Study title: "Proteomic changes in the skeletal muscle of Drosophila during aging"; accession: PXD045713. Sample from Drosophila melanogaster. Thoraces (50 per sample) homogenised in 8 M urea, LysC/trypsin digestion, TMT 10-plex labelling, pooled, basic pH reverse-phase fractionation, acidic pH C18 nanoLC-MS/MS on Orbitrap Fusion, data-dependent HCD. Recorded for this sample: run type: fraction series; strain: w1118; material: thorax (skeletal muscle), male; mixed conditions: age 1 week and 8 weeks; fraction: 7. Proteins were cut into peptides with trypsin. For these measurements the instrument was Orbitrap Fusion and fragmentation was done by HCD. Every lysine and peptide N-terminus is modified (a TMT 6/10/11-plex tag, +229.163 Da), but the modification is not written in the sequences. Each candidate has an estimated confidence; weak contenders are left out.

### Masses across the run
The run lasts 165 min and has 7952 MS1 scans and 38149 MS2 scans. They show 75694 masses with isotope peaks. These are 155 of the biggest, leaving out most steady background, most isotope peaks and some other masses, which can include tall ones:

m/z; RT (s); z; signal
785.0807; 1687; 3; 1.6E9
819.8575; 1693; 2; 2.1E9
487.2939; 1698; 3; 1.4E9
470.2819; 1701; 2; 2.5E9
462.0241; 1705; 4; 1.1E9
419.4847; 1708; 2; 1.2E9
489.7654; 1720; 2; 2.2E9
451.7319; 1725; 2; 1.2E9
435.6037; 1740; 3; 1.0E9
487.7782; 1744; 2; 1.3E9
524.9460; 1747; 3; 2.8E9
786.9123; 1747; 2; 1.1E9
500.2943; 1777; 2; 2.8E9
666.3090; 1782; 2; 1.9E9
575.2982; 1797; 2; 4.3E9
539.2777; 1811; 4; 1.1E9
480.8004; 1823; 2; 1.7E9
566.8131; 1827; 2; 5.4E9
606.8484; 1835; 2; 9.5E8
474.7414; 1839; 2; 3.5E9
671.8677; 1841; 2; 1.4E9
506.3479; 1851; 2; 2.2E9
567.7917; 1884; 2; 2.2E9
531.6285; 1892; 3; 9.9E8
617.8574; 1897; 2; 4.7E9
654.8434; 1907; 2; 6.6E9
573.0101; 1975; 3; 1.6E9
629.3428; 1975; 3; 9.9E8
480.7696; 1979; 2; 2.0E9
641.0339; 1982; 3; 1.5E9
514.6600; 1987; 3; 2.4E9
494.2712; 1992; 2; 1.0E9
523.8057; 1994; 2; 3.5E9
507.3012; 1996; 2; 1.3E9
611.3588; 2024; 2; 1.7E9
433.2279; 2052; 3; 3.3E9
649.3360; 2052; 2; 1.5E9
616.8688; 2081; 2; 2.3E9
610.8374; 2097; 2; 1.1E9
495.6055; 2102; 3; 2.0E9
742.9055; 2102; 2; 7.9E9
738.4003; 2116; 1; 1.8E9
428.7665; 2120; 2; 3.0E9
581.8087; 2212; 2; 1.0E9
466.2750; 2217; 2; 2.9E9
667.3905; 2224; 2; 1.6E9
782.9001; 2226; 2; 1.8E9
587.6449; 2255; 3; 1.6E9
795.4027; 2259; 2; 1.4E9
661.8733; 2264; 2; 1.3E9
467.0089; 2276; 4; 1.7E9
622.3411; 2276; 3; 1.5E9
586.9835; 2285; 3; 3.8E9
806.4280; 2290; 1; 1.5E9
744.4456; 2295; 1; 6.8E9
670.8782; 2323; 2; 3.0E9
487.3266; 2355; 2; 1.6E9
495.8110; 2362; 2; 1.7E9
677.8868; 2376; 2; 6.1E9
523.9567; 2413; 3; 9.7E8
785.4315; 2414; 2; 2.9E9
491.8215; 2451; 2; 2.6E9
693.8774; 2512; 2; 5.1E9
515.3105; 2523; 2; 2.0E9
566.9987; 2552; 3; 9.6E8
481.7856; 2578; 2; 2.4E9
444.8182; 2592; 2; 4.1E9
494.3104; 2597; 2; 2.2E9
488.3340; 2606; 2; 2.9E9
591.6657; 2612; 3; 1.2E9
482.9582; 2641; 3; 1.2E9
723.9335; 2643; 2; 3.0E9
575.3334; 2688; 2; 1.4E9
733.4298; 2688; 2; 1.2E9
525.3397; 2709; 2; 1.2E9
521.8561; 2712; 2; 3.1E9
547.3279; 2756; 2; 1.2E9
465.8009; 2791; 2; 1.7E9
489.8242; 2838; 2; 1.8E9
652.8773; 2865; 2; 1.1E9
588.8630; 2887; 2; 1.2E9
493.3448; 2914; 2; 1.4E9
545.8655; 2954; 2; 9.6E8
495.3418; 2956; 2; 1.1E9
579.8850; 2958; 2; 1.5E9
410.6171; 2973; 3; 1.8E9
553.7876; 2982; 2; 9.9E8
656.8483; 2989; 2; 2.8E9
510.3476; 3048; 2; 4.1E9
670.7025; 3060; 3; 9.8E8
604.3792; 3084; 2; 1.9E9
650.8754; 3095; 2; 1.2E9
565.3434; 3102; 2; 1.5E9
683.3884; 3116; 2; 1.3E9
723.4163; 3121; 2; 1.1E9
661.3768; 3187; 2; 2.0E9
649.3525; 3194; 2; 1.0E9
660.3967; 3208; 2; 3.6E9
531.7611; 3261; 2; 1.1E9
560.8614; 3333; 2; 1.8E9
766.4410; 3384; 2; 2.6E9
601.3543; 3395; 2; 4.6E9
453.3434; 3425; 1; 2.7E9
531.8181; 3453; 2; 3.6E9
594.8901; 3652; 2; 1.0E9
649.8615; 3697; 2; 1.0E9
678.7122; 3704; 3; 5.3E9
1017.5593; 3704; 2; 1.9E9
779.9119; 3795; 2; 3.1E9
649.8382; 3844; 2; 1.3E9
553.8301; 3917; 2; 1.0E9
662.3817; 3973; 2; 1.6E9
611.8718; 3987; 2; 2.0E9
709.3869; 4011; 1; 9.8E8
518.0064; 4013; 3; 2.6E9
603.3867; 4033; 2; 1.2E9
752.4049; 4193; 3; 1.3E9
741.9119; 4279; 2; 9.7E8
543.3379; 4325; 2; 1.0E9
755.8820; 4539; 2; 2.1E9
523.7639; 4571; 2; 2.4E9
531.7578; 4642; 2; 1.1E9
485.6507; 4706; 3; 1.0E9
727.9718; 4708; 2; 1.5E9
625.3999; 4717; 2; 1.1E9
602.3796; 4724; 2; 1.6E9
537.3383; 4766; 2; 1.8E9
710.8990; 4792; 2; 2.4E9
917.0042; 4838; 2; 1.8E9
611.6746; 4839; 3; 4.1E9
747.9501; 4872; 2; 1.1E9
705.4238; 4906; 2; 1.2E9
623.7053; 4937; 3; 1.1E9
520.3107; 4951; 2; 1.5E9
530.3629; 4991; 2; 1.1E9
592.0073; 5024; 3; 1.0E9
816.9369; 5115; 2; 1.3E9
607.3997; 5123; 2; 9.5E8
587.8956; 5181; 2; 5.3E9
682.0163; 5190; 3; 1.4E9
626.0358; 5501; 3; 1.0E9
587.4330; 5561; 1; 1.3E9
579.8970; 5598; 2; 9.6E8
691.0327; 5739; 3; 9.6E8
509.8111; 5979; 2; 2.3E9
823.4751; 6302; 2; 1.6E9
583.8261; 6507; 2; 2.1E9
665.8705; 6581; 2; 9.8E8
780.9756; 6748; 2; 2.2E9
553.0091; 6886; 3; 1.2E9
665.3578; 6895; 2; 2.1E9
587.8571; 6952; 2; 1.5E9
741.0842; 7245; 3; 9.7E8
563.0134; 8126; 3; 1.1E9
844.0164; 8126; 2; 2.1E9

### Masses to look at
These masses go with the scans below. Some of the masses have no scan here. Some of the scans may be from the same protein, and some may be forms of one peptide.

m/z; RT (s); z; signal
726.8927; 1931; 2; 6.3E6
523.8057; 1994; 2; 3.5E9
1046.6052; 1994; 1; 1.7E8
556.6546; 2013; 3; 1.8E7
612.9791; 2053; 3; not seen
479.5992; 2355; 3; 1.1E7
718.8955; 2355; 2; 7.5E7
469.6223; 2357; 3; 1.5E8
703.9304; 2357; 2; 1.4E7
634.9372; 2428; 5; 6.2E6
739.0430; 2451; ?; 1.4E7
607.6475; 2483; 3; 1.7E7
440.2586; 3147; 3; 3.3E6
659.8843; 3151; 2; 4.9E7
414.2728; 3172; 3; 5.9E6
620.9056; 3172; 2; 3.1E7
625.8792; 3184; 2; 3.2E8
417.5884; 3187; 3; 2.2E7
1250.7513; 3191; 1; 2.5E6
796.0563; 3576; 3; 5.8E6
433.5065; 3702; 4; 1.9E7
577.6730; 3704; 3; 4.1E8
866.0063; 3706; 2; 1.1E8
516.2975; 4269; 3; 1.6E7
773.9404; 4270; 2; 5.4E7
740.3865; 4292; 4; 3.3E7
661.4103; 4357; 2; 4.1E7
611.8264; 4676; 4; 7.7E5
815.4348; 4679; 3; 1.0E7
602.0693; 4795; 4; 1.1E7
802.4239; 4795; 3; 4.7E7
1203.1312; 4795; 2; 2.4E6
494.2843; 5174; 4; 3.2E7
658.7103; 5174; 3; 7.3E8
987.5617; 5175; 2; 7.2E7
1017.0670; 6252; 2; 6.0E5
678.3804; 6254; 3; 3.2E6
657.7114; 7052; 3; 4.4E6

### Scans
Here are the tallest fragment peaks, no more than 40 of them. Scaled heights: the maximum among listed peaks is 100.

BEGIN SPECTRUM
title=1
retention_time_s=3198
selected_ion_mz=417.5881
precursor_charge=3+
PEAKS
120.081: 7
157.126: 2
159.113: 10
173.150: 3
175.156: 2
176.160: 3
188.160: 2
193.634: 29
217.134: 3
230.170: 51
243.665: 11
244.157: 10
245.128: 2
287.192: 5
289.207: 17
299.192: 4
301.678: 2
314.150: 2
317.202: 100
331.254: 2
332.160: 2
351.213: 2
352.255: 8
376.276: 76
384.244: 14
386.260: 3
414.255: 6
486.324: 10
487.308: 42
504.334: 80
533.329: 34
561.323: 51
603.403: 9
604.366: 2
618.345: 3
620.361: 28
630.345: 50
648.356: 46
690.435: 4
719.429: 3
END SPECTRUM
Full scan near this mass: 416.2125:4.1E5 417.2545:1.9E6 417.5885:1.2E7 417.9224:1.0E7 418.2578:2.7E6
Top hit: SPFSVQK
How sure: 99%
Protein: Paramyosin, short form (Prm, P35416)
Annotation: 120.081 = F immonium, 217.134 = PF-28 internal, 230.170 = whole tag, 244.157 = y2-17(2+), 245.128 = PF internal, 289.207 = a1, 314.150 = PFS-18 internal, 317.202 = b1, 332.160 = PFS internal, 376.276 = y1, 386.260 = a2, 414.255 = b2, 486.324 = y2-18, 487.308 = y2-17, 504.334 = y2, 533.329 = a3, 561.323 = b3, 603.403 = y3, 620.361 = a4, 630.345 = b4-18, 648.356 = b4, 690.435 = y4

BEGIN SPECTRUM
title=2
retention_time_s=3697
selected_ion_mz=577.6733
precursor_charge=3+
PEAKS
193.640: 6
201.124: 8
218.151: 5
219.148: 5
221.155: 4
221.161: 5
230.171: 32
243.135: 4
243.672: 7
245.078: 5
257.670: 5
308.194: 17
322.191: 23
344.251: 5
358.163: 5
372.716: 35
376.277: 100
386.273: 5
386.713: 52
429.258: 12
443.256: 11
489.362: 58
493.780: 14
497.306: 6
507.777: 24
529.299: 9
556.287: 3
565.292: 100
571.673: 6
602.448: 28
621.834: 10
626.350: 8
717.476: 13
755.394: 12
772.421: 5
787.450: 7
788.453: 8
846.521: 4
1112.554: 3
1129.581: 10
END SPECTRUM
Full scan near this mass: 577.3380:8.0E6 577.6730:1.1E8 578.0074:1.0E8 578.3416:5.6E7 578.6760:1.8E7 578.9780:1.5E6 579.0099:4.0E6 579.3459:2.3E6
Top hit: RQEELEDLIK
How sure: 99%
Protein: Paramyosin, short form (Prm, P35416)
Annotation: 193.640 = b1(2+), 230.171 = whole tag, 243.135 = EL internal, 245.078 = ED internal, 257.670 = b2(2+), 322.191 = b3(2+), 358.163 = LED internal, 376.277 = y1, 386.273 = b1, 386.713 = b4(2+), 443.256 = b5(2+), 489.362 = y2, 497.306 = b2-17, 507.777 = b6(2+), 556.287 = b7-18(2+), 565.292 = b7(2+), 571.673 = parent-18(3+), 602.448 = y3, 621.834 = b8(2+), 626.350 = b3-17, 717.476 = y4, 755.394 = b4-17, 772.421 = b4, 846.521 = y5, 1112.554 = b7-17, 1129.581 = b7

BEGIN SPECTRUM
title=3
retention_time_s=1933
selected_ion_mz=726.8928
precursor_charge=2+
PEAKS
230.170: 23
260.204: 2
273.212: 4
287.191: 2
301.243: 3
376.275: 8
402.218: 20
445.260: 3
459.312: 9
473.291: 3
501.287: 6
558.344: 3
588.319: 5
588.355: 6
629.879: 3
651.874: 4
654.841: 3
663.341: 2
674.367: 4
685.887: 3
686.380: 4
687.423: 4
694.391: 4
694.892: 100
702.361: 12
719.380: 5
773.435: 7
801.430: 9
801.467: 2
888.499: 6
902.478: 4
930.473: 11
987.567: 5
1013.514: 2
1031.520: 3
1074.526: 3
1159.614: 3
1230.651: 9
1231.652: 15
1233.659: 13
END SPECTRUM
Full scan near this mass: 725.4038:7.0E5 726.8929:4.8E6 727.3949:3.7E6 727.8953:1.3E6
Top hit: GDVSNVEM[Oxidation]K
How sure: 99%
Protein: Galectin (galectin, Q9VPI6)
Annotation: 230.170 = whole tag, 287.191 = b1, 376.275 = y1, 402.218 = b2, 459.312 = y2-64, 473.291 = a3, 501.287 = b3, 588.319 = b4, 588.355 = y3-64, 674.367 = a5, 687.423 = y4-64, 694.892 = parent-64(2+), 702.361 = b5, 773.435 = a6, 801.430 = b6, 801.467 = y5-64, 888.499 = y6-64, 902.478 = a7, 930.473 = b7, 987.567 = y7-64, 1013.514 = b8-64

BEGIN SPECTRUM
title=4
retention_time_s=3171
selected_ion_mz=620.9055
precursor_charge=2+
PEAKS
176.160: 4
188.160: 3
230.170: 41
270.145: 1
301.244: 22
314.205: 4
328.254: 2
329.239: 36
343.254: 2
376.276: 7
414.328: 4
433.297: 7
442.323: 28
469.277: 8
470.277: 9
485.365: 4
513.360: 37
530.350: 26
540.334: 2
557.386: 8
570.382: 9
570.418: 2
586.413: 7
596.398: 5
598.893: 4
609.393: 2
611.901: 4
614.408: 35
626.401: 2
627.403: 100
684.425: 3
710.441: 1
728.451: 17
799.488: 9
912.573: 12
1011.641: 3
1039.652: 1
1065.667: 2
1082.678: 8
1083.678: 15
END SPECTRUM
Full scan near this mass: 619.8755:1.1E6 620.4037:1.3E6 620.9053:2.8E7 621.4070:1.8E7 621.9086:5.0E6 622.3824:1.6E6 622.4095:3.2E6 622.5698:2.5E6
Top hit: VLATPPGK
How sure: 99%
Protein: Materazzi (mat, Q9W0L3)
Annotation: 230.170 = whole tag, 270.145 = ATP internal, 301.244 = a1, 314.205 = y4(2+), 329.239 = b1, 376.276 = y1, 414.328 = a2, 433.297 = y2, 442.323 = b2, 485.365 = a3, 513.360 = b3, 530.350 = y3, 586.413 = a4, 596.398 = b4-18, 609.393 = y4-18, 611.901 = parent-18(2+), 614.408 = b4, 627.403 = y4, 710.441 = y5-18, 728.451 = y5, 799.488 = y6, 912.573 = y7

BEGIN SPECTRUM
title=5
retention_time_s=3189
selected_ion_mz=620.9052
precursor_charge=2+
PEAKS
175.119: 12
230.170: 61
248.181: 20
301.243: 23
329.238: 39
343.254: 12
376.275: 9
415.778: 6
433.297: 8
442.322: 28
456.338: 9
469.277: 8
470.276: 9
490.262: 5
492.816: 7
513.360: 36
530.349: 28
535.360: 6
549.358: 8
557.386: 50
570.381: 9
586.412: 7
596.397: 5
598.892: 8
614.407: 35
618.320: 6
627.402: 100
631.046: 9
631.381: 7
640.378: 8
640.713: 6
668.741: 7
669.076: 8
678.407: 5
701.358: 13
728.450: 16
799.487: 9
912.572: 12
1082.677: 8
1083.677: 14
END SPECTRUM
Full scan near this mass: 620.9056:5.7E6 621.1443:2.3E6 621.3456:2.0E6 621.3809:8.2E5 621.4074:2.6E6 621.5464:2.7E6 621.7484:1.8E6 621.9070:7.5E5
Same precursor as scan 4 and at about the same time. Shared peaks include that scan's b4, y1, y2, y3, y4, y5, y6 and y7.
Top hit: VLATPPGK
How sure: 99%
Protein: Materazzi (mat, Q9W0L3)
Annotation: 230.170 = whole tag, 301.243 = a1, 329.238 = b1, 376.275 = y1, 433.297 = y2, 442.322 = b2, 513.360 = b3, 530.349 = y3, 586.412 = a4, 596.397 = b4-18, 614.407 = b4, 627.402 = y4, 728.450 = y5, 799.487 = y6, 912.572 = y7

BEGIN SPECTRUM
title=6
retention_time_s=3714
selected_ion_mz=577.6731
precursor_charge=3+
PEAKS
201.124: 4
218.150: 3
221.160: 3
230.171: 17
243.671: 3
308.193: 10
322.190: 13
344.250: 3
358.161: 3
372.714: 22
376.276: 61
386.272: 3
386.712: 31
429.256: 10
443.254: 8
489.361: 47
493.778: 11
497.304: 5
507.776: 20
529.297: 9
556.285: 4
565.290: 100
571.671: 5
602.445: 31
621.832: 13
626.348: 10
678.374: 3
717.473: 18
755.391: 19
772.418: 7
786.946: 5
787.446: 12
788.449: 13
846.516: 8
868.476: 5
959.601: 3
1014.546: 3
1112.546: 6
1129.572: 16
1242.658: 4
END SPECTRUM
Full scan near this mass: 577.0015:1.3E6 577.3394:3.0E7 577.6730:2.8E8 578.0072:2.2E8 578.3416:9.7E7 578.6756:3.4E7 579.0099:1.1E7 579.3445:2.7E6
Same precursor as scan 2 and at about the same time. Recurring here: that scan's b7, b7(2+), b8(2+), y1, y2, y3, y4 and y5.
Top hit: RQEELEDLIK
How sure: 99%
Protein: Paramyosin, short form (Prm, P35416)
Annotation: 230.171 = whole tag, 322.190 = b3(2+), 358.161 = LED internal, 376.276 = y1, 386.272 = b1, 386.712 = b4(2+), 443.254 = b5(2+), 489.361 = y2, 497.304 = b2-17, 507.776 = b6(2+), 556.285 = b7-18(2+), 565.290 = b7(2+), 571.671 = parent-18(3+), 602.445 = y3, 621.832 = b8(2+), 626.348 = b3-17, 678.374 = b9(2+), 717.473 = y4, 755.391 = b4-17, 772.418 = b4, 846.516 = y5, 868.476 = b5-17, 959.601 = y6, 1014.546 = b6, 1112.546 = b7-17, 1129.572 = b7, 1242.658 = b8

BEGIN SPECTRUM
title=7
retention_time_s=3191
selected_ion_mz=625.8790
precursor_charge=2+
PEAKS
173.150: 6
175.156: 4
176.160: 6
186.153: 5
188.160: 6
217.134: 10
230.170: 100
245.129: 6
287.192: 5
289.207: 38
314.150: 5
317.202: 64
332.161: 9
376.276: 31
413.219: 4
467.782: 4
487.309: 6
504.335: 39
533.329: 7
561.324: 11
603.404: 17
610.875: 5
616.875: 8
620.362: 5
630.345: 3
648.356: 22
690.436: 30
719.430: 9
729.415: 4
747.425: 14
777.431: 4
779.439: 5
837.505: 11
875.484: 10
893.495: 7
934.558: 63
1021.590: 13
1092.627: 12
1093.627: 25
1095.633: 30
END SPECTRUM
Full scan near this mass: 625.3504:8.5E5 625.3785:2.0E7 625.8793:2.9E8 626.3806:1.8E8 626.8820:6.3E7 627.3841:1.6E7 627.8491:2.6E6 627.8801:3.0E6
The same neutral mass as scan 1, in a different charge state and at about the same time. The peaks in common include that scan's b1, b3, b4, y1, y2, y3 and y4.
Top hit: SPFSVQK
How sure: 99%
Protein: Paramyosin, short form (Prm, P35416)
Annotation: 217.134 = PF-28 internal, 230.170 = whole tag, 245.129 = PF internal, 289.207 = a1, 314.150 = PFS-18 internal, 317.202 = b1, 332.161 = PFS internal, 376.276 = y1, 467.782 = y6(2+), 487.309 = y2-17, 504.335 = y2, 533.329 = a3, 561.324 = b3, 603.404 = y3, 616.875 = parent-18(2+), 620.362 = a4, 630.345 = b4-18, 648.356 = b4, 690.436 = y4, 719.430 = a5, 729.415 = b5-18, 747.425 = b5, 837.505 = y5, 875.484 = b6, 934.558 = y6

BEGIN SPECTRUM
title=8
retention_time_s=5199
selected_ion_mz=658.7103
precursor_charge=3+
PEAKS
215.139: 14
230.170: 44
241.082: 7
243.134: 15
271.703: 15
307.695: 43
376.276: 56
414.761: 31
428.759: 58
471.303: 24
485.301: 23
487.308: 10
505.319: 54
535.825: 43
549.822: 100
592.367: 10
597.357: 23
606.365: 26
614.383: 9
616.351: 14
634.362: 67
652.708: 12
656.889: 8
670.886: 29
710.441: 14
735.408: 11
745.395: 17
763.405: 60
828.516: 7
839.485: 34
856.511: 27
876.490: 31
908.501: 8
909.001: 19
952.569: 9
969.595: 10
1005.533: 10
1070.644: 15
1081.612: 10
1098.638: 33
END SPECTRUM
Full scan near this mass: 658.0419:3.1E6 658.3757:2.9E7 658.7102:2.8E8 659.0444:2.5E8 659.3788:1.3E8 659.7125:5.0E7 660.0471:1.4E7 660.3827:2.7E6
Top hit: IRDLELELEEEK
How sure: 99%
Protein: Paramyosin, short form (Prm, P35416)
Annotation: 215.139 = LE-28 internal, 230.170 = whole tag, 243.134 = LE internal, 307.695 = b3(2+), 376.276 = y1, 428.759 = b5(2+), 485.301 = b6(2+), 487.308 = y2-18, 505.319 = y2, 549.822 = b7(2+), 597.357 = b3-17, 606.365 = b8(2+), 614.383 = b3, 616.351 = y3-18, 634.362 = y3, 652.708 = parent-18(3+), 670.886 = b9(2+), 710.441 = b4-17, 735.408 = b10(2+), 745.395 = y4-18, 763.405 = y4, 828.516 = a5, 839.485 = b5-17, 856.511 = b5, 876.490 = y5, 952.569 = b6-17, 969.595 = b6, 1005.533 = y6, 1070.644 = a7, 1081.612 = b7-17, 1098.638 = b7

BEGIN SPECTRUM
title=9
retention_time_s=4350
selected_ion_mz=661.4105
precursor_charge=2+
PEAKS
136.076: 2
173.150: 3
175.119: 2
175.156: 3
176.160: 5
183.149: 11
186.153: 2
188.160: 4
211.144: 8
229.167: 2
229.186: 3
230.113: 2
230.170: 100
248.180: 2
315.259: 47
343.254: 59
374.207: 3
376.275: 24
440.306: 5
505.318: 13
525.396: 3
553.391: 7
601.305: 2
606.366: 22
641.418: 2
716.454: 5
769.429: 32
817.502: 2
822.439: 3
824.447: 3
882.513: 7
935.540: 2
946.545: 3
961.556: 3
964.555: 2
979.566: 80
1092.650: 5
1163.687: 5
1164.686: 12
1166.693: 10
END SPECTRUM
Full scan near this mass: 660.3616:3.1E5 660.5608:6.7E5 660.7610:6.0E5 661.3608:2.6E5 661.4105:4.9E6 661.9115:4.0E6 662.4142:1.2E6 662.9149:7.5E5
Top hit: LPIYTEK
How sure: 99%
Protein: Myosin heavy chain, non-muscle (zip, Q99323)
Annotation: 136.076 = Y immonium, 183.149 = PI-28 internal, 211.144 = PI internal, 230.170 = whole tag, 315.259 = a1, 343.254 = b1, 374.207 = PIY internal, 376.275 = y1, 440.306 = b2, 505.318 = y2, 525.396 = a3, 553.391 = b3, 606.366 = y3, 716.454 = b4, 769.429 = y4, 817.502 = b5, 882.513 = y5, 946.545 = b6, 961.556 = y6-18, 979.566 = y6

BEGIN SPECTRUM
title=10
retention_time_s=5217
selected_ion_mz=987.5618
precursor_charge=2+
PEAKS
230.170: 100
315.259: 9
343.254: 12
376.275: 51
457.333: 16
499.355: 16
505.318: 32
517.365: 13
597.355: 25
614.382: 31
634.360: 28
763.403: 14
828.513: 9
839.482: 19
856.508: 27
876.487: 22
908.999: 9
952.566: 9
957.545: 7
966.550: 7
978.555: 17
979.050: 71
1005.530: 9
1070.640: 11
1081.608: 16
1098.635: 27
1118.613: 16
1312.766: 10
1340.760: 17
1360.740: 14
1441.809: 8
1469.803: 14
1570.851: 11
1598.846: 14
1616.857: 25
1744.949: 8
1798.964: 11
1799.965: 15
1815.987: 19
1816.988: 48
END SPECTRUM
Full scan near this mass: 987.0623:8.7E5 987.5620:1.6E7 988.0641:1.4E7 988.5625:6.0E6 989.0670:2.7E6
Same neutral mass as scan 8, in a different charge state and at about the same time. Recurring here: that scan's b5, b7, y1, y2, y3, y4, y5 and y6.
Top hit: IRDLELELEEEK
How sure: 99%
Protein: Paramyosin, short form (Prm, P35416)
Annotation: 230.170 = whole tag, 315.259 = a1, 343.254 = b1, 376.275 = y1, 499.355 = b2, 505.318 = y2, 597.355 = b3-17, 614.382 = b3, 634.360 = y3, 763.403 = y4, 828.513 = a5, 839.482 = b5-17, 856.508 = b5, 876.487 = y5, 952.566 = b6-17, 978.555 = parent-18(2+), 979.050 = parent-17(2+), 1005.530 = y6, 1070.640 = a7, 1081.608 = b7-17, 1098.635 = b7, 1118.613 = y7, 1312.766 = a9, 1340.760 = b9, 1360.740 = y9, 1441.809 = a10, 1469.803 = b10, 1570.851 = a11, 1598.846 = b11

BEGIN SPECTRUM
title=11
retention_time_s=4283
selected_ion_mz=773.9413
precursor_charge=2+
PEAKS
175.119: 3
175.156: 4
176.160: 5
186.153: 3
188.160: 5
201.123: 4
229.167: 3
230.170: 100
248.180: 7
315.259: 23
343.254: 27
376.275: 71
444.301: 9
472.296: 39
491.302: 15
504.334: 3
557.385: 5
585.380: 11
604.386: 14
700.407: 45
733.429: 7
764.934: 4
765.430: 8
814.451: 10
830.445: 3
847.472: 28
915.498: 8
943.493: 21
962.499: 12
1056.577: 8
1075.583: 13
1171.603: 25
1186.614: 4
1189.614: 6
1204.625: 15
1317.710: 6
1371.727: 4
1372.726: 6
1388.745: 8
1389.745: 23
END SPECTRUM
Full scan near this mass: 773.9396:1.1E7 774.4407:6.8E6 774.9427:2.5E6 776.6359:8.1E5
Top hit: IELDNELDK
How sure: 99%
Protein: Paramyosin, short form (Prm, P35416)
Annotation: 230.170 = whole tag, 315.259 = a1, 343.254 = b1, 376.275 = y1, 444.301 = a2, 472.296 = b2, 491.302 = y2, 557.385 = a3, 585.380 = b3, 604.386 = y3, 700.407 = b4, 733.429 = y4, 764.934 = parent-18(2+), 765.430 = parent-17(2+), 814.451 = b5, 830.445 = y5-17, 847.472 = y5, 915.498 = a6, 943.493 = b6, 962.499 = y6, 1056.577 = b7, 1075.583 = y7, 1171.603 = b8, 1186.614 = y8-18, 1204.625 = y8

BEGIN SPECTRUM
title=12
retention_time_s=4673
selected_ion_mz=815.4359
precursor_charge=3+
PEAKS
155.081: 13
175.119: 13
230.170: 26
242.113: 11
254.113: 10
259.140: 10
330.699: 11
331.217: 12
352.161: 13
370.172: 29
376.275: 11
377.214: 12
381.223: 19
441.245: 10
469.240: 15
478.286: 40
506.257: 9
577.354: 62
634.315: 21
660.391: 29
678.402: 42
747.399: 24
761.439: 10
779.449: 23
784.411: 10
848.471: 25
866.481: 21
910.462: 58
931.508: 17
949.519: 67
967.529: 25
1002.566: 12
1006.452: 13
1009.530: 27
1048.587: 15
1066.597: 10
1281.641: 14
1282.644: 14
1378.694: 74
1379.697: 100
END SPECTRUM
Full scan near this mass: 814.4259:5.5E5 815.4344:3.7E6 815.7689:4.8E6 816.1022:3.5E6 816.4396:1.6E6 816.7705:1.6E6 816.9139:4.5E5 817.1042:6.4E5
Top hit: TFVTTSTVPGSQVYIQETTR
How sure: 99%
Protein: Paramyosin, short form (Prm, P35416)
Annotation: 155.081 = PG internal, 175.119 = y1, 230.170 = whole tag, 242.113 = PGS internal, 259.140 = y2-17, 331.217 = b1, 370.172 = PGSQ internal, 377.214 = y3, 469.240 = PGSQV internal, 478.286 = b2, 506.257 = y4, 577.354 = b3, 634.315 = y5, 660.391 = b4-18, 678.402 = b4, 747.399 = y6, 761.439 = b5-18, 779.449 = b5, 848.471 = b6-18, 866.481 = b6, 910.462 = y7, 949.519 = b7-18, 967.529 = b7, 1009.530 = y8, 1048.587 = b8-18, 1066.597 = b8, 1281.641 = y11, 1282.644 = y11 13C, 1378.694 = y12, 1379.697 = y12 13C

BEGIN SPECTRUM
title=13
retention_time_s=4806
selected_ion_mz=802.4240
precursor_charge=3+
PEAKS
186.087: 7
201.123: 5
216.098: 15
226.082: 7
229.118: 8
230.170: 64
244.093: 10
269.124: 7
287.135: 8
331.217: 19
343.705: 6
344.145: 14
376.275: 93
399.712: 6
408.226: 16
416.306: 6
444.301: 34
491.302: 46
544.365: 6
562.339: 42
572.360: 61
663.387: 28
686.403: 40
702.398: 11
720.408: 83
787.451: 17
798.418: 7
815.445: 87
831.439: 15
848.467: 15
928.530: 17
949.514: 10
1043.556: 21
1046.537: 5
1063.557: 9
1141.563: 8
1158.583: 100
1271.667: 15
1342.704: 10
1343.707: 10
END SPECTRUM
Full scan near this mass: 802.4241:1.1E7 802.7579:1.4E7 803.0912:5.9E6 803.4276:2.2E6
Top hit: TLQNELDDLANTQGTADK
How sure: 99%
Protein: Myosin heavy chain, non-muscle (zip, Q99323)
Annotation: 186.087 = AN internal, 201.123 = LD-28 internal, 216.098 = NT internal, 226.082 = NE-18 internal, 229.118 = LD internal, 230.170 = whole tag, 244.093 = NE internal, 269.124 = ANT-18 internal, 287.135 = ANT internal, 331.217 = b1, 344.145 = LDD internal, 376.275 = y1, 416.306 = a2, 444.301 = b2, 491.302 = y2, 544.365 = a3, 562.339 = y3, 572.360 = b3, 663.387 = y4, 686.403 = b4, 702.398 = y5-18, 720.408 = y5, 787.451 = a5, 798.418 = b5-17, 815.445 = b5, 831.439 = y6-17, 848.467 = y6, 928.530 = b6, 949.514 = y7, 1043.556 = b7, 1046.537 = y8-17, 1063.557 = y8, 1141.563 = b8-17, 1158.583 = b8, 1271.667 = b9, 1342.704 = b10, 1343.707 = b10 13C

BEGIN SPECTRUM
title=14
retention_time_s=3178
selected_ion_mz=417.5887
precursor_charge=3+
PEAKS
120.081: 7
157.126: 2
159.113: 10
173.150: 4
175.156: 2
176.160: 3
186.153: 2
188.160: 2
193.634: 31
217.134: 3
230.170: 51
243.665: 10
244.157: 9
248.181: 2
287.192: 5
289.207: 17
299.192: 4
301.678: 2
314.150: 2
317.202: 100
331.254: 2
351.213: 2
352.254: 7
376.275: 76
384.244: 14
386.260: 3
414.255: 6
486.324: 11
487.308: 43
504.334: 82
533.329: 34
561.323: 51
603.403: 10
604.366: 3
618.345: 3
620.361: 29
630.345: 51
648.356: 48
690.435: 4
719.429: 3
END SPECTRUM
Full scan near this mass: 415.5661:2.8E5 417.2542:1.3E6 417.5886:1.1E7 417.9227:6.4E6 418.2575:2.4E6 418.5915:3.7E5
The same neutral mass as scan 7, in a different charge state and at about the same time. The peaks in common include scan 7's b1, b3, b4, y1, y2, y3 and y4.
Top hit: SPFSVQK
How sure: 99%
Protein: Paramyosin, short form (Prm, P35416)
Annotation: 120.081 = F immonium, 230.170 = whole tag, 244.157 = y2-17(2+), 289.207 = a1, 317.202 = b1, 376.275 = y1, 386.260 = a2, 414.255 = b2, 486.324 = y2-18, 487.308 = y2-17, 504.334 = y2, 533.329 = a3, 561.323 = b3, 603.403 = y3, 620.361 = a4, 630.345 = b4-18, 648.356 = b4, 690.435 = y4

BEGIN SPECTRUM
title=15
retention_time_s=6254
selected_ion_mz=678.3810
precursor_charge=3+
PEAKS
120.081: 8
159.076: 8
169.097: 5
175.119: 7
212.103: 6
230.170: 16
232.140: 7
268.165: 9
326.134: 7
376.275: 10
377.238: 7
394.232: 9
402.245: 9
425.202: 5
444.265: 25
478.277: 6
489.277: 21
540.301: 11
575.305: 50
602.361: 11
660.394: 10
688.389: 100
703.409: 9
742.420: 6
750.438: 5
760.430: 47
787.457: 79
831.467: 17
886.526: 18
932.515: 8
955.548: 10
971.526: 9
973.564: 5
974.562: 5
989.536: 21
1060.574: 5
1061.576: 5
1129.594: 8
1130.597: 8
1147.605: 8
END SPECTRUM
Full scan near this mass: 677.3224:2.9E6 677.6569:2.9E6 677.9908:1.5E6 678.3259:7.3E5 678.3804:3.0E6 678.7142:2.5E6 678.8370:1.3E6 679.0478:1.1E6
Top hit: VDMIVVSAGTAGTISGIGR
How sure: 99%
Protein: Cystathionine beta-synthase (Cbs, Q9VRD9)
Annotation: 159.076 = SA internal, 175.119 = y1, 230.170 = whole tag, 232.140 = y2, 402.245 = y4, 444.265 = b2, 489.277 = y5, 575.305 = b3, 602.361 = y6, 660.394 = a4, 688.389 = b4, 703.409 = y7, 742.420 = y8-18, 760.430 = y8, 787.457 = b5, 831.467 = y9, 886.526 = b6, 932.515 = y10, 955.548 = b7-18, 971.526 = y11-18, 973.564 = b7, 974.562 = b7 13C, 989.536 = y11, 1060.574 = y12, 1061.576 = y12 13C, 1129.594 = y13-18, 1130.597 = y13-18 13C, 1147.605 = y13

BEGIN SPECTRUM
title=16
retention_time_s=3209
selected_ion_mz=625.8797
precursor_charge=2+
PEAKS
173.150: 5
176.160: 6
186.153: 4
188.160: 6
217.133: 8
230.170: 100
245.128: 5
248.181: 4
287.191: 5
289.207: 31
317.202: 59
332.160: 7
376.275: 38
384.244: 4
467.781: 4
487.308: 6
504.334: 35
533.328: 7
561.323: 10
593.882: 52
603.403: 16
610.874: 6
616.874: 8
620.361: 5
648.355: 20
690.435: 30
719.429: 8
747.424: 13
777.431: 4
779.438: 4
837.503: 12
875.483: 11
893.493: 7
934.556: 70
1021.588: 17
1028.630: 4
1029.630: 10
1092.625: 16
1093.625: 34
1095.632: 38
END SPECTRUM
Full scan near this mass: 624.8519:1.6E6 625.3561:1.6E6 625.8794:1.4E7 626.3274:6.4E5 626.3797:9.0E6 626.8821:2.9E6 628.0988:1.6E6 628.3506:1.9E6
Same neutral mass as scan 14, at another charge. The peaks in common include scan 14's b1, b3, b4, y1, y2, y3 and y4.
Top hit: SPFSVQK
How sure: 99%
Protein: Paramyosin, short form (Prm, P35416)
Annotation: 217.133 = PF-28 internal, 230.170 = whole tag, 245.128 = PF internal, 289.207 = a1, 317.202 = b1, 332.160 = PFS internal, 376.275 = y1, 467.781 = y6(2+), 487.308 = y2-17, 504.334 = y2, 533.328 = a3, 561.323 = b3, 603.403 = y3, 616.874 = parent-18(2+), 620.361 = a4, 648.355 = b4, 690.435 = y4, 719.429 = a5, 747.424 = b5, 837.503 = y5, 875.483 = b6, 934.556 = y6

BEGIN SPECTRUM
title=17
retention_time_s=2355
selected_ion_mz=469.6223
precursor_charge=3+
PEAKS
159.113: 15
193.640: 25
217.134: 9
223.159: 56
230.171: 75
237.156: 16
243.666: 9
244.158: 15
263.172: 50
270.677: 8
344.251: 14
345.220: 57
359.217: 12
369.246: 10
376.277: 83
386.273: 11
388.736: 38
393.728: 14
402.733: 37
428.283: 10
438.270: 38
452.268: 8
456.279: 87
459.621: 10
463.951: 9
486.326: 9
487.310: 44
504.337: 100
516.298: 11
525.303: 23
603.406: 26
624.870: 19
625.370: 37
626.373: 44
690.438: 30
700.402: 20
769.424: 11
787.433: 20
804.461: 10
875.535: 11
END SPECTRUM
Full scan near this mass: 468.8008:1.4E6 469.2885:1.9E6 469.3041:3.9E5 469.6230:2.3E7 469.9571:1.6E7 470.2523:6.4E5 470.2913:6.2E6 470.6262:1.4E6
Relative to scan 16, the neutral mass is about 156.10 Da heavier. The peaks in common include that scan's y1, y2, y3 and y4. Shifted by that mass: scan 16's b4 to 804.461 (b5 here).
Top hit: RSPFSVQK
How sure: 99%
Protein: Paramyosin, short form (Prm, P35416)
Annotation: 193.640 = b1(2+), 230.171 = whole tag, 237.156 = b2(2+), 244.158 = y2-17(2+), 359.217 = b4(2+), 376.277 = y1, 386.273 = b1, 393.728 = b5-18(2+), 402.733 = b5(2+), 452.268 = b6(2+), 456.279 = b2-17, 463.951 = parent-17(3+), 486.326 = y2-18, 487.310 = y2-17, 504.337 = y2, 516.298 = b7(2+), 603.406 = y3, 690.438 = y4, 700.402 = b4-17, 787.433 = b5-17, 804.461 = b5

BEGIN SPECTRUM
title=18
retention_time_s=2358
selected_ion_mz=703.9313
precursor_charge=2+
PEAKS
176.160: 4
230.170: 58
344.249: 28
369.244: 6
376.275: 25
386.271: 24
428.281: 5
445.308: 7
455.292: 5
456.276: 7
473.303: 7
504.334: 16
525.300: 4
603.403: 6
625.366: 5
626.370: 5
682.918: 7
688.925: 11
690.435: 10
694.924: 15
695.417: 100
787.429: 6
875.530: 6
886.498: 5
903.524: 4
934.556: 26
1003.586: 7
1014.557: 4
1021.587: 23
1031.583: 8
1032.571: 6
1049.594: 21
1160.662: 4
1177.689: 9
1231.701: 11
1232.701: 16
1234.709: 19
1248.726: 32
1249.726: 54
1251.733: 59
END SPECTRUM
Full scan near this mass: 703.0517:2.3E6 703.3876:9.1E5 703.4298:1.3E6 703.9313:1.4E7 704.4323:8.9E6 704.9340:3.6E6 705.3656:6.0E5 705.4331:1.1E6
Same neutral mass as scan 17, in a different charge state and at about the same time. Recurring here: that scan's b1, y1, y2, y3 and y4.
Top hit: RSPFSVQK
How sure: 99%
Protein: Paramyosin, short form (Prm, P35416)
Annotation: 230.170 = whole tag, 376.275 = y1, 386.271 = b1, 445.308 = a2, 455.292 = b2-18, 456.276 = b2-17, 473.303 = b2, 504.334 = y2, 603.403 = y3, 690.435 = y4, 694.924 = parent-18(2+), 695.417 = parent-17(2+), 787.429 = b5-17, 875.530 = a6, 886.498 = b6-17, 903.524 = b6, 934.556 = y6, 1003.586 = y7-18, 1014.557 = b7-17, 1021.587 = y7, 1031.583 = b7

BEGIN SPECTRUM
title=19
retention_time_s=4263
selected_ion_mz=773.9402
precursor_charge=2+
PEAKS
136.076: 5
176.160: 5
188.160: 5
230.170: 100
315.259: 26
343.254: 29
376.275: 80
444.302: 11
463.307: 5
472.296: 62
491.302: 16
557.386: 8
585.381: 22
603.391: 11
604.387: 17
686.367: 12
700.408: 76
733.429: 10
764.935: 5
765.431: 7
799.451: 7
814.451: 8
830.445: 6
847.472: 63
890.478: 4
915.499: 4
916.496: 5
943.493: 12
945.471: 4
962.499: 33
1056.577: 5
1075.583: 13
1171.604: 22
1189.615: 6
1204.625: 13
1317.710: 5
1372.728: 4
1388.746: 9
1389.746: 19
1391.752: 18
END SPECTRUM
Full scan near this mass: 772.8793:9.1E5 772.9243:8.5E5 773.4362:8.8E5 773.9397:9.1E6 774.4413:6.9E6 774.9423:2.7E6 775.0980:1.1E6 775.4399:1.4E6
The same precursor as scan 11 and at about the same time. Shared peaks include scan 11's y1, y2, y3, y4, y5, y6, y7 and y8.
Top hit: IELDNELDK
How sure: 99%
Protein: Paramyosin, short form (Prm, P35416)
Annotation: 230.170 = whole tag, 315.259 = a1, 343.254 = b1, 376.275 = y1, 444.302 = a2, 472.296 = b2, 491.302 = y2, 557.386 = a3, 585.381 = b3, 604.387 = y3, 700.408 = b4, 733.429 = y4, 764.935 = parent-18(2+), 765.431 = parent-17(2+), 814.451 = b5, 830.445 = y5-17, 847.472 = y5, 915.499 = a6, 943.493 = b6, 945.471 = y6-17, 962.499 = y6, 1056.577 = b7, 1075.583 = y7, 1171.604 = b8, 1204.625 = y8

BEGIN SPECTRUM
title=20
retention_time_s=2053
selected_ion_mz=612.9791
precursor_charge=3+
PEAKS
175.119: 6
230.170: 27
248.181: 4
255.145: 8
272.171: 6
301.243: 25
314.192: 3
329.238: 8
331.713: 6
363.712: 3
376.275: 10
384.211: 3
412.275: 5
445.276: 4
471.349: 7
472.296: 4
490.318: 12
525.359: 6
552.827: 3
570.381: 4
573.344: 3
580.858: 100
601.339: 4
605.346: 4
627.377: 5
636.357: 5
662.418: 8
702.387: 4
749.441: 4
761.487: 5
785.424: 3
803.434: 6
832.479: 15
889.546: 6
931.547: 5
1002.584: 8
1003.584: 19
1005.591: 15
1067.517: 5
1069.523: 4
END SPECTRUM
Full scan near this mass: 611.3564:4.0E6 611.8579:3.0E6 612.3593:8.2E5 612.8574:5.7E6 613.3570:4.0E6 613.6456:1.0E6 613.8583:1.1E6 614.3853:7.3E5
Top hit: EIETTMEM[Oxidation]HNK
How sure: 60%
Lower-ranked matches: EIETTM[Oxidation]EMHNK (30%)
Positional isomers that this scan does not fully resolve.
Protein: Myosin heavy chain, non-muscle (zip, Q99323)
Annotation, assuming the first: 230.170 = whole tag, 314.192 = y3(2+), 376.275 = y1, 472.296 = b2, 490.318 = y2, 573.344 = a3, 601.339 = b3, 627.377 = y3, 702.387 = b4, 785.424 = b5-18, 803.434 = b5

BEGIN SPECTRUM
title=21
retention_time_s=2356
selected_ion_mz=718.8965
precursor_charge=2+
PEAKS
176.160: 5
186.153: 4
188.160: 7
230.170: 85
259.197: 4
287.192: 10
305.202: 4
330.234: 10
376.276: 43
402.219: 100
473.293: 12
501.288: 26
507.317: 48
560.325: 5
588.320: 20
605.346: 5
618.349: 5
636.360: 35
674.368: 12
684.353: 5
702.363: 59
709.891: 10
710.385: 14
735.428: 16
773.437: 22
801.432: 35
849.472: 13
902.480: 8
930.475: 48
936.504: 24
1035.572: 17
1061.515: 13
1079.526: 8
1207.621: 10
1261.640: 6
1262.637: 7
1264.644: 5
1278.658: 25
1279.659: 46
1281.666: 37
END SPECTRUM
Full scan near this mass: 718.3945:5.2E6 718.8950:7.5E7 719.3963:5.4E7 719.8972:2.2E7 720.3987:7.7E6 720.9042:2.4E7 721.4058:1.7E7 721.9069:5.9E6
Compared with scan 3, this peptide measures about 15.99 Da lighter. The peaks in common include scan 3's b1, b2, b3, b4, b5, b6, b7 and y1.
Top hit: GDVSNVEMK
How sure: 99%
Protein: Galectin (galectin, Q9VPI6)
Annotation: 230.170 = whole tag, 259.197 = a1, 287.192 = b1, 376.276 = y1, 402.219 = b2, 473.293 = a3, 501.288 = b3, 507.317 = y2, 560.325 = a4, 588.320 = b4, 618.349 = y3-18, 636.360 = y3, 674.368 = a5, 684.353 = b5-18, 702.363 = b5, 709.891 = parent-18(2+), 710.385 = parent-17(2+), 735.428 = y4, 773.437 = a6, 801.432 = b6, 849.472 = y5, 902.480 = a7, 930.475 = b7, 936.504 = y6, 1035.572 = y7, 1061.515 = b8

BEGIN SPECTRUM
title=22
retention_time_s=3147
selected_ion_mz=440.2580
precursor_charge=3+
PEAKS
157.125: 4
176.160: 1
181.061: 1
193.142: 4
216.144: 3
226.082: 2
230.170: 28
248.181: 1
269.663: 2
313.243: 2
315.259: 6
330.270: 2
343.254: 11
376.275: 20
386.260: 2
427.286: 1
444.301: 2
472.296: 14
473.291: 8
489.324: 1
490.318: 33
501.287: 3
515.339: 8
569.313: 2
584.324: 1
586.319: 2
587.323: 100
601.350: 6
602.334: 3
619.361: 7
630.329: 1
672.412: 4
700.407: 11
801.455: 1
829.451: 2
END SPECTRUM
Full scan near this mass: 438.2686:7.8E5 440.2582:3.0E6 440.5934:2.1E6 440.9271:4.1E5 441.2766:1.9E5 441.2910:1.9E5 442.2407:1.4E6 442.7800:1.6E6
Top hit: IEDLENK
How sure: 99%
Protein: Myosin heavy chain, non-muscle (zip, Q99323)
Annotation: 230.170 = whole tag, 315.259 = a1, 343.254 = b1, 376.275 = y1, 444.301 = a2, 472.296 = b2, 473.291 = y2-17, 490.318 = y2, 569.313 = b3-18, 587.323 = b3, 601.350 = y3-18, 602.334 = y3-17, 619.361 = y3, 672.412 = a4, 700.407 = b4, 801.455 = a5, 829.451 = b5

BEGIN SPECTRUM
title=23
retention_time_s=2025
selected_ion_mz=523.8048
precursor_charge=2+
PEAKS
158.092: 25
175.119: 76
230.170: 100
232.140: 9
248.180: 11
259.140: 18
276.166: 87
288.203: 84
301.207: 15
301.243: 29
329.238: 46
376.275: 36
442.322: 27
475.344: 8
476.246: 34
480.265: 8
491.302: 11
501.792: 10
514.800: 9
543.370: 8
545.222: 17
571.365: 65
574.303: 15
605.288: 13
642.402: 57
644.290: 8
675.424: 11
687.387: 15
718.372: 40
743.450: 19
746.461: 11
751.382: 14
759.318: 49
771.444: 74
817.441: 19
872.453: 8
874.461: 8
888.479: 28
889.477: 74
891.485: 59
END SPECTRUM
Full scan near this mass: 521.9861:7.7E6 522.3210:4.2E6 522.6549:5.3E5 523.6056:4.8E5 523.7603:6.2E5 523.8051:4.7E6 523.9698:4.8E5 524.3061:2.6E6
Top hit: VIEAETR
How sure: 90%
Lower-ranked matches: VLEAETR (10%)
These differ only by I and L, which have the same mass.
Protein: Paramyosin, short form (Prm, P35416) (or a close relative)
Annotation, assuming the first: 158.092 = y1-17, 175.119 = y1, 230.170 = whole tag, 259.140 = y2-17, 276.166 = y2, 301.243 = a1, 329.238 = b1, 442.322 = b2, 476.246 = y4, 514.800 = parent-18(2+), 543.370 = a3, 571.365 = b3, 605.288 = y5, 642.402 = b4, 718.372 = y6, 743.450 = a5, 771.444 = b5

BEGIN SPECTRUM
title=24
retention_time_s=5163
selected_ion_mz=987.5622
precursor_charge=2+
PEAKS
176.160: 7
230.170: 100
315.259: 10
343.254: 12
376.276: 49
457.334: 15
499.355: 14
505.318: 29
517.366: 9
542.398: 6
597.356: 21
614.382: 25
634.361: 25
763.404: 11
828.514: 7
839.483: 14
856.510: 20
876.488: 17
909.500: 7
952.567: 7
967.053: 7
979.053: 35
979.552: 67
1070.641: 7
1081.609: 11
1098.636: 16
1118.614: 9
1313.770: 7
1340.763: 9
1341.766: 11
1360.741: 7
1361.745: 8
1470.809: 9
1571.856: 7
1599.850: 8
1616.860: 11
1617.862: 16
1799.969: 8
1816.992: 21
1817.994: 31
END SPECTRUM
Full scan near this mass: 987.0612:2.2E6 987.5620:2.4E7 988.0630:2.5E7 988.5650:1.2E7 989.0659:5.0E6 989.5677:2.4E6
Same neutral mass as scan 8, at another charge. The peaks in common include scan 8's b3, b5, b7, y1, y2, y3, y4 and y5.
Top hit: IRDLELELEEEK
How sure: 99%
Protein: Paramyosin, short form (Prm, P35416)
Annotation: 230.170 = whole tag, 315.259 = a1, 343.254 = b1, 376.276 = y1, 499.355 = b2, 505.318 = y2, 597.356 = b3-17, 614.382 = b3, 634.361 = y3, 763.404 = y4, 828.514 = a5, 839.483 = b5-17, 856.510 = b5, 876.488 = y5, 952.567 = b6-17, 979.053 = parent-17(2+), 979.552 = parent-17(2+) 13C, 1070.641 = a7, 1081.609 = b7-17, 1098.636 = b7, 1118.614 = y7, 1340.763 = b9, 1341.766 = b9 13C, 1360.741 = y9, 1361.745 = y9 13C

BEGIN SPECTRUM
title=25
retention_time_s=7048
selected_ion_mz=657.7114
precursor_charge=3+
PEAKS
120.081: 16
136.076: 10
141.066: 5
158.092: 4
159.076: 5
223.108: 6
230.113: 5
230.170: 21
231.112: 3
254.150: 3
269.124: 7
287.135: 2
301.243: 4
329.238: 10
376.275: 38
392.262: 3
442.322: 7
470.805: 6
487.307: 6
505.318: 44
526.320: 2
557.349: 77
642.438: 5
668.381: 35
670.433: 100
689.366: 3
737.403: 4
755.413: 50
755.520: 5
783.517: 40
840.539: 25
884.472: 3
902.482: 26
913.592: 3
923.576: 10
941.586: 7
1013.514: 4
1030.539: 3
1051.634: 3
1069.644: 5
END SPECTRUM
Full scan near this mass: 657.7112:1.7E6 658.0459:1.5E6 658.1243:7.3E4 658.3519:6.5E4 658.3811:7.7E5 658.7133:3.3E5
Top hit: VIDLIGTQFSYEK
How sure: 99%
Protein: Ubiquitin carboxyl-terminal hydrolase 47 (Usp47, Q24574)
Annotation: 120.081 = F immonium, 136.076 = Y immonium, 141.066 = GT-18 internal, 159.076 = GT internal, 230.113 = TQ internal, 230.170 = whole tag, 269.124 = GTQ-18 internal, 287.135 = GTQ internal, 301.243 = a1, 329.238 = b1, 376.275 = y1, 442.322 = b2, 487.307 = y2-18, 505.318 = y2, 557.349 = b3, 642.438 = a4, 668.381 = y3, 670.433 = b4, 737.403 = y4-18, 755.413 = y4, 755.520 = a5, 783.517 = b5, 840.539 = b6, 884.472 = y5-18, 902.482 = y5, 913.592 = a7, 923.576 = b7-18, 941.586 = b7, 1013.514 = y6-17, 1030.539 = y6, 1051.634 = b8-18, 1069.644 = b8

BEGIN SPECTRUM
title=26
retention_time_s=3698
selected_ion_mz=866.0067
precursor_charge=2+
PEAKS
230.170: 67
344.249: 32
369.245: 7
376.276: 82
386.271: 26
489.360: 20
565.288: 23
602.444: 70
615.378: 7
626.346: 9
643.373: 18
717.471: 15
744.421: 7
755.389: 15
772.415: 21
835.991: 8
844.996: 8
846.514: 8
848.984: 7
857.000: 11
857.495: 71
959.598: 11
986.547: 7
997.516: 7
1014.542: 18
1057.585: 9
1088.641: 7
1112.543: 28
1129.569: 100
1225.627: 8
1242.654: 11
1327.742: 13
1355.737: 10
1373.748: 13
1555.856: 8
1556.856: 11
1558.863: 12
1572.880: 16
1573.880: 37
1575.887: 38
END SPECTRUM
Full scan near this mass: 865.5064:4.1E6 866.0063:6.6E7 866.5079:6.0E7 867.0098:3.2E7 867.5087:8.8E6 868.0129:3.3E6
The same neutral mass as scan 2, at another charge and at about the same time. The peaks in common include that scan's b4, b7, b7(2+), y1, y2, y3, y4 and y5.
Top hit: RQEELEDLIK
How sure: 99%
Protein: Paramyosin, short form (Prm, P35416)
Annotation: 230.170 = whole tag, 376.276 = y1, 386.271 = b1, 489.360 = y2, 565.288 = b7(2+), 602.444 = y3, 615.378 = a3, 626.346 = b3-17, 643.373 = b3, 717.471 = y4, 744.421 = a4, 755.389 = b4-17, 772.415 = b4, 846.514 = y5, 857.000 = parent-18(2+), 857.495 = parent-17(2+), 959.598 = y6, 986.547 = a6, 997.516 = b6-17, 1014.542 = b6, 1088.641 = y7, 1112.543 = b7-17, 1129.569 = b7, 1225.627 = b8-17, 1242.654 = b8, 1327.742 = y9-18, 1355.737 = b9

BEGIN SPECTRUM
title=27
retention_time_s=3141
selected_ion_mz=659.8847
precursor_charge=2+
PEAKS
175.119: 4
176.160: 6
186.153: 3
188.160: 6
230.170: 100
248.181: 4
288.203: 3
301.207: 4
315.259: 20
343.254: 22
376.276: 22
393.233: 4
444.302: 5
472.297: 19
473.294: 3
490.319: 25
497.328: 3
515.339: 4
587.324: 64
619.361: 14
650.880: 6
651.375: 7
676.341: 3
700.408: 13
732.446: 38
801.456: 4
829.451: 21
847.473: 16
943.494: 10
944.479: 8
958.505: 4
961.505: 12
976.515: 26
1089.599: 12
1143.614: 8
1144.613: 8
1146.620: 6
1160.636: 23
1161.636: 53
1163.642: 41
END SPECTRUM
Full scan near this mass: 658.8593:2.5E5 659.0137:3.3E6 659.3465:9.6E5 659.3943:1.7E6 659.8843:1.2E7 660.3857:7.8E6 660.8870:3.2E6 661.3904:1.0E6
Same neutral mass as scan 22, in a different charge state and at about the same time. The peaks in common include that scan's b1, b2, b3, b4, b5, y1, y2 and y3.
Top hit: IEDLENK
How sure: 99%
Protein: Myosin heavy chain, non-muscle (zip, Q99323)
Annotation: 230.170 = whole tag, 315.259 = a1, 343.254 = b1, 376.276 = y1, 444.302 = a2, 472.297 = b2, 473.294 = y2-17, 490.319 = y2, 587.324 = b3, 619.361 = y3, 650.880 = parent-18(2+), 651.375 = parent-17(2+), 700.408 = b4, 732.446 = y4, 801.456 = a5, 829.451 = b5, 847.473 = y5, 943.494 = b6, 958.505 = y6-18, 976.515 = y6

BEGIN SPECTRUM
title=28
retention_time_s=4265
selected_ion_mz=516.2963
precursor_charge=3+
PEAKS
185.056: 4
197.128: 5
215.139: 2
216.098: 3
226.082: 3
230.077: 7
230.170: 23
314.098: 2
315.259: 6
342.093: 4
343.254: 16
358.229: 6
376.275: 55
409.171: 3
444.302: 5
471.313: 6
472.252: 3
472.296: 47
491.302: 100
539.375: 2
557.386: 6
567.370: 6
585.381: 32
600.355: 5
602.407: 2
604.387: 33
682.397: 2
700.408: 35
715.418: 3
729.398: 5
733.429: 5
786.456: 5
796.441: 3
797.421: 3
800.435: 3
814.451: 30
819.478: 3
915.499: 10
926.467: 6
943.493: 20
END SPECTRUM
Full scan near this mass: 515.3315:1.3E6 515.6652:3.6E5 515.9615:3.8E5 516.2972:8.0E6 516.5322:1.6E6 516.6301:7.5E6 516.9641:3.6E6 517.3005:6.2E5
The same neutral mass as scan 11, in a different charge state and at about the same time. The peaks in common include scan 11's b3, b4, b5, b6, y1, y2, y3 and y4.
Top hit: IELDNELDK
How sure: 99%
Protein: Paramyosin, short form (Prm, P35416)
Annotation: 230.077 = DN internal, 230.170 = whole tag, 315.259 = a1, 343.254 = b1, 376.275 = y1, 444.302 = a2, 472.296 = b2, 491.302 = y2, 557.386 = a3, 567.370 = b3-18, 585.381 = b3, 604.387 = y3, 682.397 = b4-18, 700.408 = b4, 715.418 = y4-18, 733.429 = y4, 786.456 = a5, 796.441 = b5-18, 797.421 = b5-17, 814.451 = b5, 915.499 = a6, 926.467 = b6-17, 943.493 = b6

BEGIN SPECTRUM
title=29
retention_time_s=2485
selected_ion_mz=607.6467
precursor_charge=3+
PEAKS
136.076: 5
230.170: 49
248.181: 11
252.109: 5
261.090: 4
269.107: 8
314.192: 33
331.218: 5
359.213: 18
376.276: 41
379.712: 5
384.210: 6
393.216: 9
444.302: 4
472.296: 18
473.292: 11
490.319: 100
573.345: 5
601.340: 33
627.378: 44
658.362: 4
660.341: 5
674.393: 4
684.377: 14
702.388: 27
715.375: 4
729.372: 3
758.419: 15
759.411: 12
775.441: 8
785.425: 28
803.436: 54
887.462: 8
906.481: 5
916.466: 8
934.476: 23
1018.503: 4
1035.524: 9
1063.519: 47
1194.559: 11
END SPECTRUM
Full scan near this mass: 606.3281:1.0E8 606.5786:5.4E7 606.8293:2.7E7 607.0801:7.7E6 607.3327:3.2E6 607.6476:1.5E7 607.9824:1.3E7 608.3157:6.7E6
Top hit: EIETTMEMHNK
How sure: 99%
Protein: Myosin heavy chain, non-muscle (zip, Q99323)
Annotation: 230.170 = whole tag, 252.109 = HN internal, 261.090 = ME internal, 269.107 = MH internal, 314.192 = y3(2+), 331.218 = a1, 359.213 = b1, 376.276 = y1, 379.712 = y4(2+), 444.302 = a2, 472.296 = b2, 473.292 = y2-17, 490.319 = y2, 573.345 = a3, 601.340 = b3, 627.378 = y3, 674.393 = a4, 684.377 = b4-18, 702.388 = b4, 758.419 = y4, 775.441 = a5, 785.425 = b5-18, 803.436 = b5, 887.462 = y5, 906.481 = a6, 916.466 = b6-18, 934.476 = b6, 1018.503 = y6, 1035.524 = a7, 1063.519 = b7, 1194.559 = b8

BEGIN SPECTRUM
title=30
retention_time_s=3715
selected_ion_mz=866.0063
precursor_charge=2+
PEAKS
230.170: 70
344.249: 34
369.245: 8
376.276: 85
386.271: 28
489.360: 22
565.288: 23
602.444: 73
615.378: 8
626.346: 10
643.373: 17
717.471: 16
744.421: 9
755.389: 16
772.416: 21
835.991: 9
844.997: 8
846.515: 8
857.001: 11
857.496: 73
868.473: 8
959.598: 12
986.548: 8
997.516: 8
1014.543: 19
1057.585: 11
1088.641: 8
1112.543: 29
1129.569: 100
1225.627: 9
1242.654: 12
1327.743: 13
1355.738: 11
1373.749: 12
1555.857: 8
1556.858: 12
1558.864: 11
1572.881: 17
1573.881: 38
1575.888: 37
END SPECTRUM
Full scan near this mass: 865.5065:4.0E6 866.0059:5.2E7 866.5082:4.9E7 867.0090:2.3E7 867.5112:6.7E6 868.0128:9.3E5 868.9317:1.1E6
The same neutral mass as scan 2, in a different charge state and at about the same time. The peaks in common include that scan's b4, b7, b7(2+), y1, y2, y3, y4 and y5.
Top hit: RQEELEDLIK
How sure: 99%
Protein: Paramyosin, short form (Prm, P35416)
Annotation: 230.170 = whole tag, 376.276 = y1, 386.271 = b1, 489.360 = y2, 565.288 = b7(2+), 602.444 = y3, 615.378 = a3, 626.346 = b3-17, 643.373 = b3, 717.471 = y4, 744.421 = a4, 755.389 = b4-17, 772.416 = b4, 846.515 = y5, 857.001 = parent-18(2+), 857.496 = parent-17(2+), 868.473 = b5-17, 959.598 = y6, 986.548 = a6, 997.516 = b6-17, 1014.543 = b6, 1088.641 = y7, 1112.543 = b7-17, 1129.569 = b7, 1225.627 = b8-17, 1242.654 = b8, 1327.743 = y9-18, 1355.738 = b9

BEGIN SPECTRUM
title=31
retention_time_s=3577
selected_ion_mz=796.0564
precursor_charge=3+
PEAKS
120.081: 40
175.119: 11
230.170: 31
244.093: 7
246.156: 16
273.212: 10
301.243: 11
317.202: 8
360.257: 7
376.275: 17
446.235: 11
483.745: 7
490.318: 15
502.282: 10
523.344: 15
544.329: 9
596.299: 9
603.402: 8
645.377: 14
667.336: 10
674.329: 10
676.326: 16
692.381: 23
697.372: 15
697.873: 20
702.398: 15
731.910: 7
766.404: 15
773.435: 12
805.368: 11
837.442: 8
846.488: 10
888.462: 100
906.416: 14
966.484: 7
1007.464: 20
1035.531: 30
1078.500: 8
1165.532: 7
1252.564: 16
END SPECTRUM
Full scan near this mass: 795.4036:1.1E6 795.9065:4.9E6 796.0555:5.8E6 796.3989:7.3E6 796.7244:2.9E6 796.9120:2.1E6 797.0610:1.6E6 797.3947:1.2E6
Top hit: VNTTGADFVSSATTETEAEAR
How sure: 99%
Protein: Ubiquitin carboxyl-terminal hydrolase 47 (Usp47, Q24574)
Annotation: 120.081 = F immonium, 175.119 = y1, 230.170 = whole tag, 244.093 = GAD internal, 246.156 = y2, 301.243 = a1, 446.235 = y4, 544.329 = b3, 645.377 = b4, 676.326 = y6, 702.398 = b5, 773.435 = b6, 805.368 = y7, 888.462 = b7, 906.416 = y8, 1007.464 = y9, 1035.531 = b8, 1078.500 = y10, 1165.532 = y11, 1252.564 = y12

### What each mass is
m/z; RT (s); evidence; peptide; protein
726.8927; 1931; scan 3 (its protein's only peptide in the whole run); GDVSNVEM[Oxidation]K; galectin (rests on one peptide)
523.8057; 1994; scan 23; VIEAETR; Prm (or a close relative)
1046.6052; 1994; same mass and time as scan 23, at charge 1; VIEAETR; Prm (or a close relative)
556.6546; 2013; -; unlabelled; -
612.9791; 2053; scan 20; EIETTMEM[Oxidation]HNK (site uncertain); zip
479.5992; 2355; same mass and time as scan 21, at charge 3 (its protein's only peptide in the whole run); GDVSNVEMK; galectin (rests on one peptide)
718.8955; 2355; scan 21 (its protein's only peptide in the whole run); GDVSNVEMK; galectin (rests on one peptide)
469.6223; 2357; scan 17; RSPFSVQK; Prm
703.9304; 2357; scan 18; RSPFSVQK; Prm
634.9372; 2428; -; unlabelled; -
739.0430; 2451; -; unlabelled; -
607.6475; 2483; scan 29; EIETTMEMHNK; zip
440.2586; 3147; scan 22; IEDLENK; zip
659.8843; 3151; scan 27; IEDLENK; zip
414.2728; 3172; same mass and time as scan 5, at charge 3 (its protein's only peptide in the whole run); VLATPPGK; mat (rests on one peptide)
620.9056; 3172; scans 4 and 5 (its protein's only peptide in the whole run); VLATPPGK; mat (rests on one peptide)
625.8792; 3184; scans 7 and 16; SPFSVQK; Prm
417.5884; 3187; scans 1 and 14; SPFSVQK; Prm
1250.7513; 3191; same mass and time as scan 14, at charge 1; SPFSVQK; Prm
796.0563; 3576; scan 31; VNTTGADFVSSATTETEAEAR; Usp47
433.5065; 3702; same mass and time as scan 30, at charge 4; RQEELEDLIK; Prm
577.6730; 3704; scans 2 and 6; RQEELEDLIK; Prm
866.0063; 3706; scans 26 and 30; RQEELEDLIK; Prm
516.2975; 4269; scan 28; IELDNELDK; Prm
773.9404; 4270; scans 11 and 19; IELDNELDK; Prm
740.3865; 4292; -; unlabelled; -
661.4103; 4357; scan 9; LPIYTEK; zip
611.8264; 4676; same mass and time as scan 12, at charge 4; TFVTTSTVPGSQVYIQETTR; Prm
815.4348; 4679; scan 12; TFVTTSTVPGSQVYIQETTR; Prm
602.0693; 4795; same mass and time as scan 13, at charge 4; TLQNELDDLANTQGTADK; zip
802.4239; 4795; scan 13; TLQNELDDLANTQGTADK; zip
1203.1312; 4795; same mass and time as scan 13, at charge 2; TLQNELDDLANTQGTADK; zip
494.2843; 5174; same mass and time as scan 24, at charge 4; IRDLELELEEEK; Prm
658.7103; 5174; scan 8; IRDLELELEEEK; Prm
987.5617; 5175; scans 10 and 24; IRDLELELEEEK; Prm
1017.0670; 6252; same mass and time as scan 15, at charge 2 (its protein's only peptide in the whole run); VDMIVVSAGTAGTISGIGR; Cbs (rests on one peptide)
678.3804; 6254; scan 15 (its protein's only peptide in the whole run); VDMIVVSAGTAGTISGIGR; Cbs (rests on one peptide)
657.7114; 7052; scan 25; VIDLIGTQFSYEK; Usp47

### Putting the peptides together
- Scans 1, 2, 6, 7, 8, 10, 11, 12, 14, 16, 17, 18, 19, 23, 24, 26, 28 and 30: 7 peptides of Paramyosin, short form (Prm, P35416). These scans cover residues 99-106, 133-142, 155-163, 291-297, 510-521 and 617-636 of its 640 residues. 1 of the peptides could also come from a close relative.
- Scans 9, 13, 20, 22, 27 and 29: 4 peptides of Myosin heavy chain, non-muscle (zip, Q99323). These scans cover residues 178-184, 1583-1589, 1592-1609 and 1712-1722 of its 2057 residues.
- Scans 25 and 31: 2 peptides of Ubiquitin carboxyl-terminal hydrolase 47 (Usp47, Q24574). These scans cover residues 38-50 and 366-386 of its 1556 residues.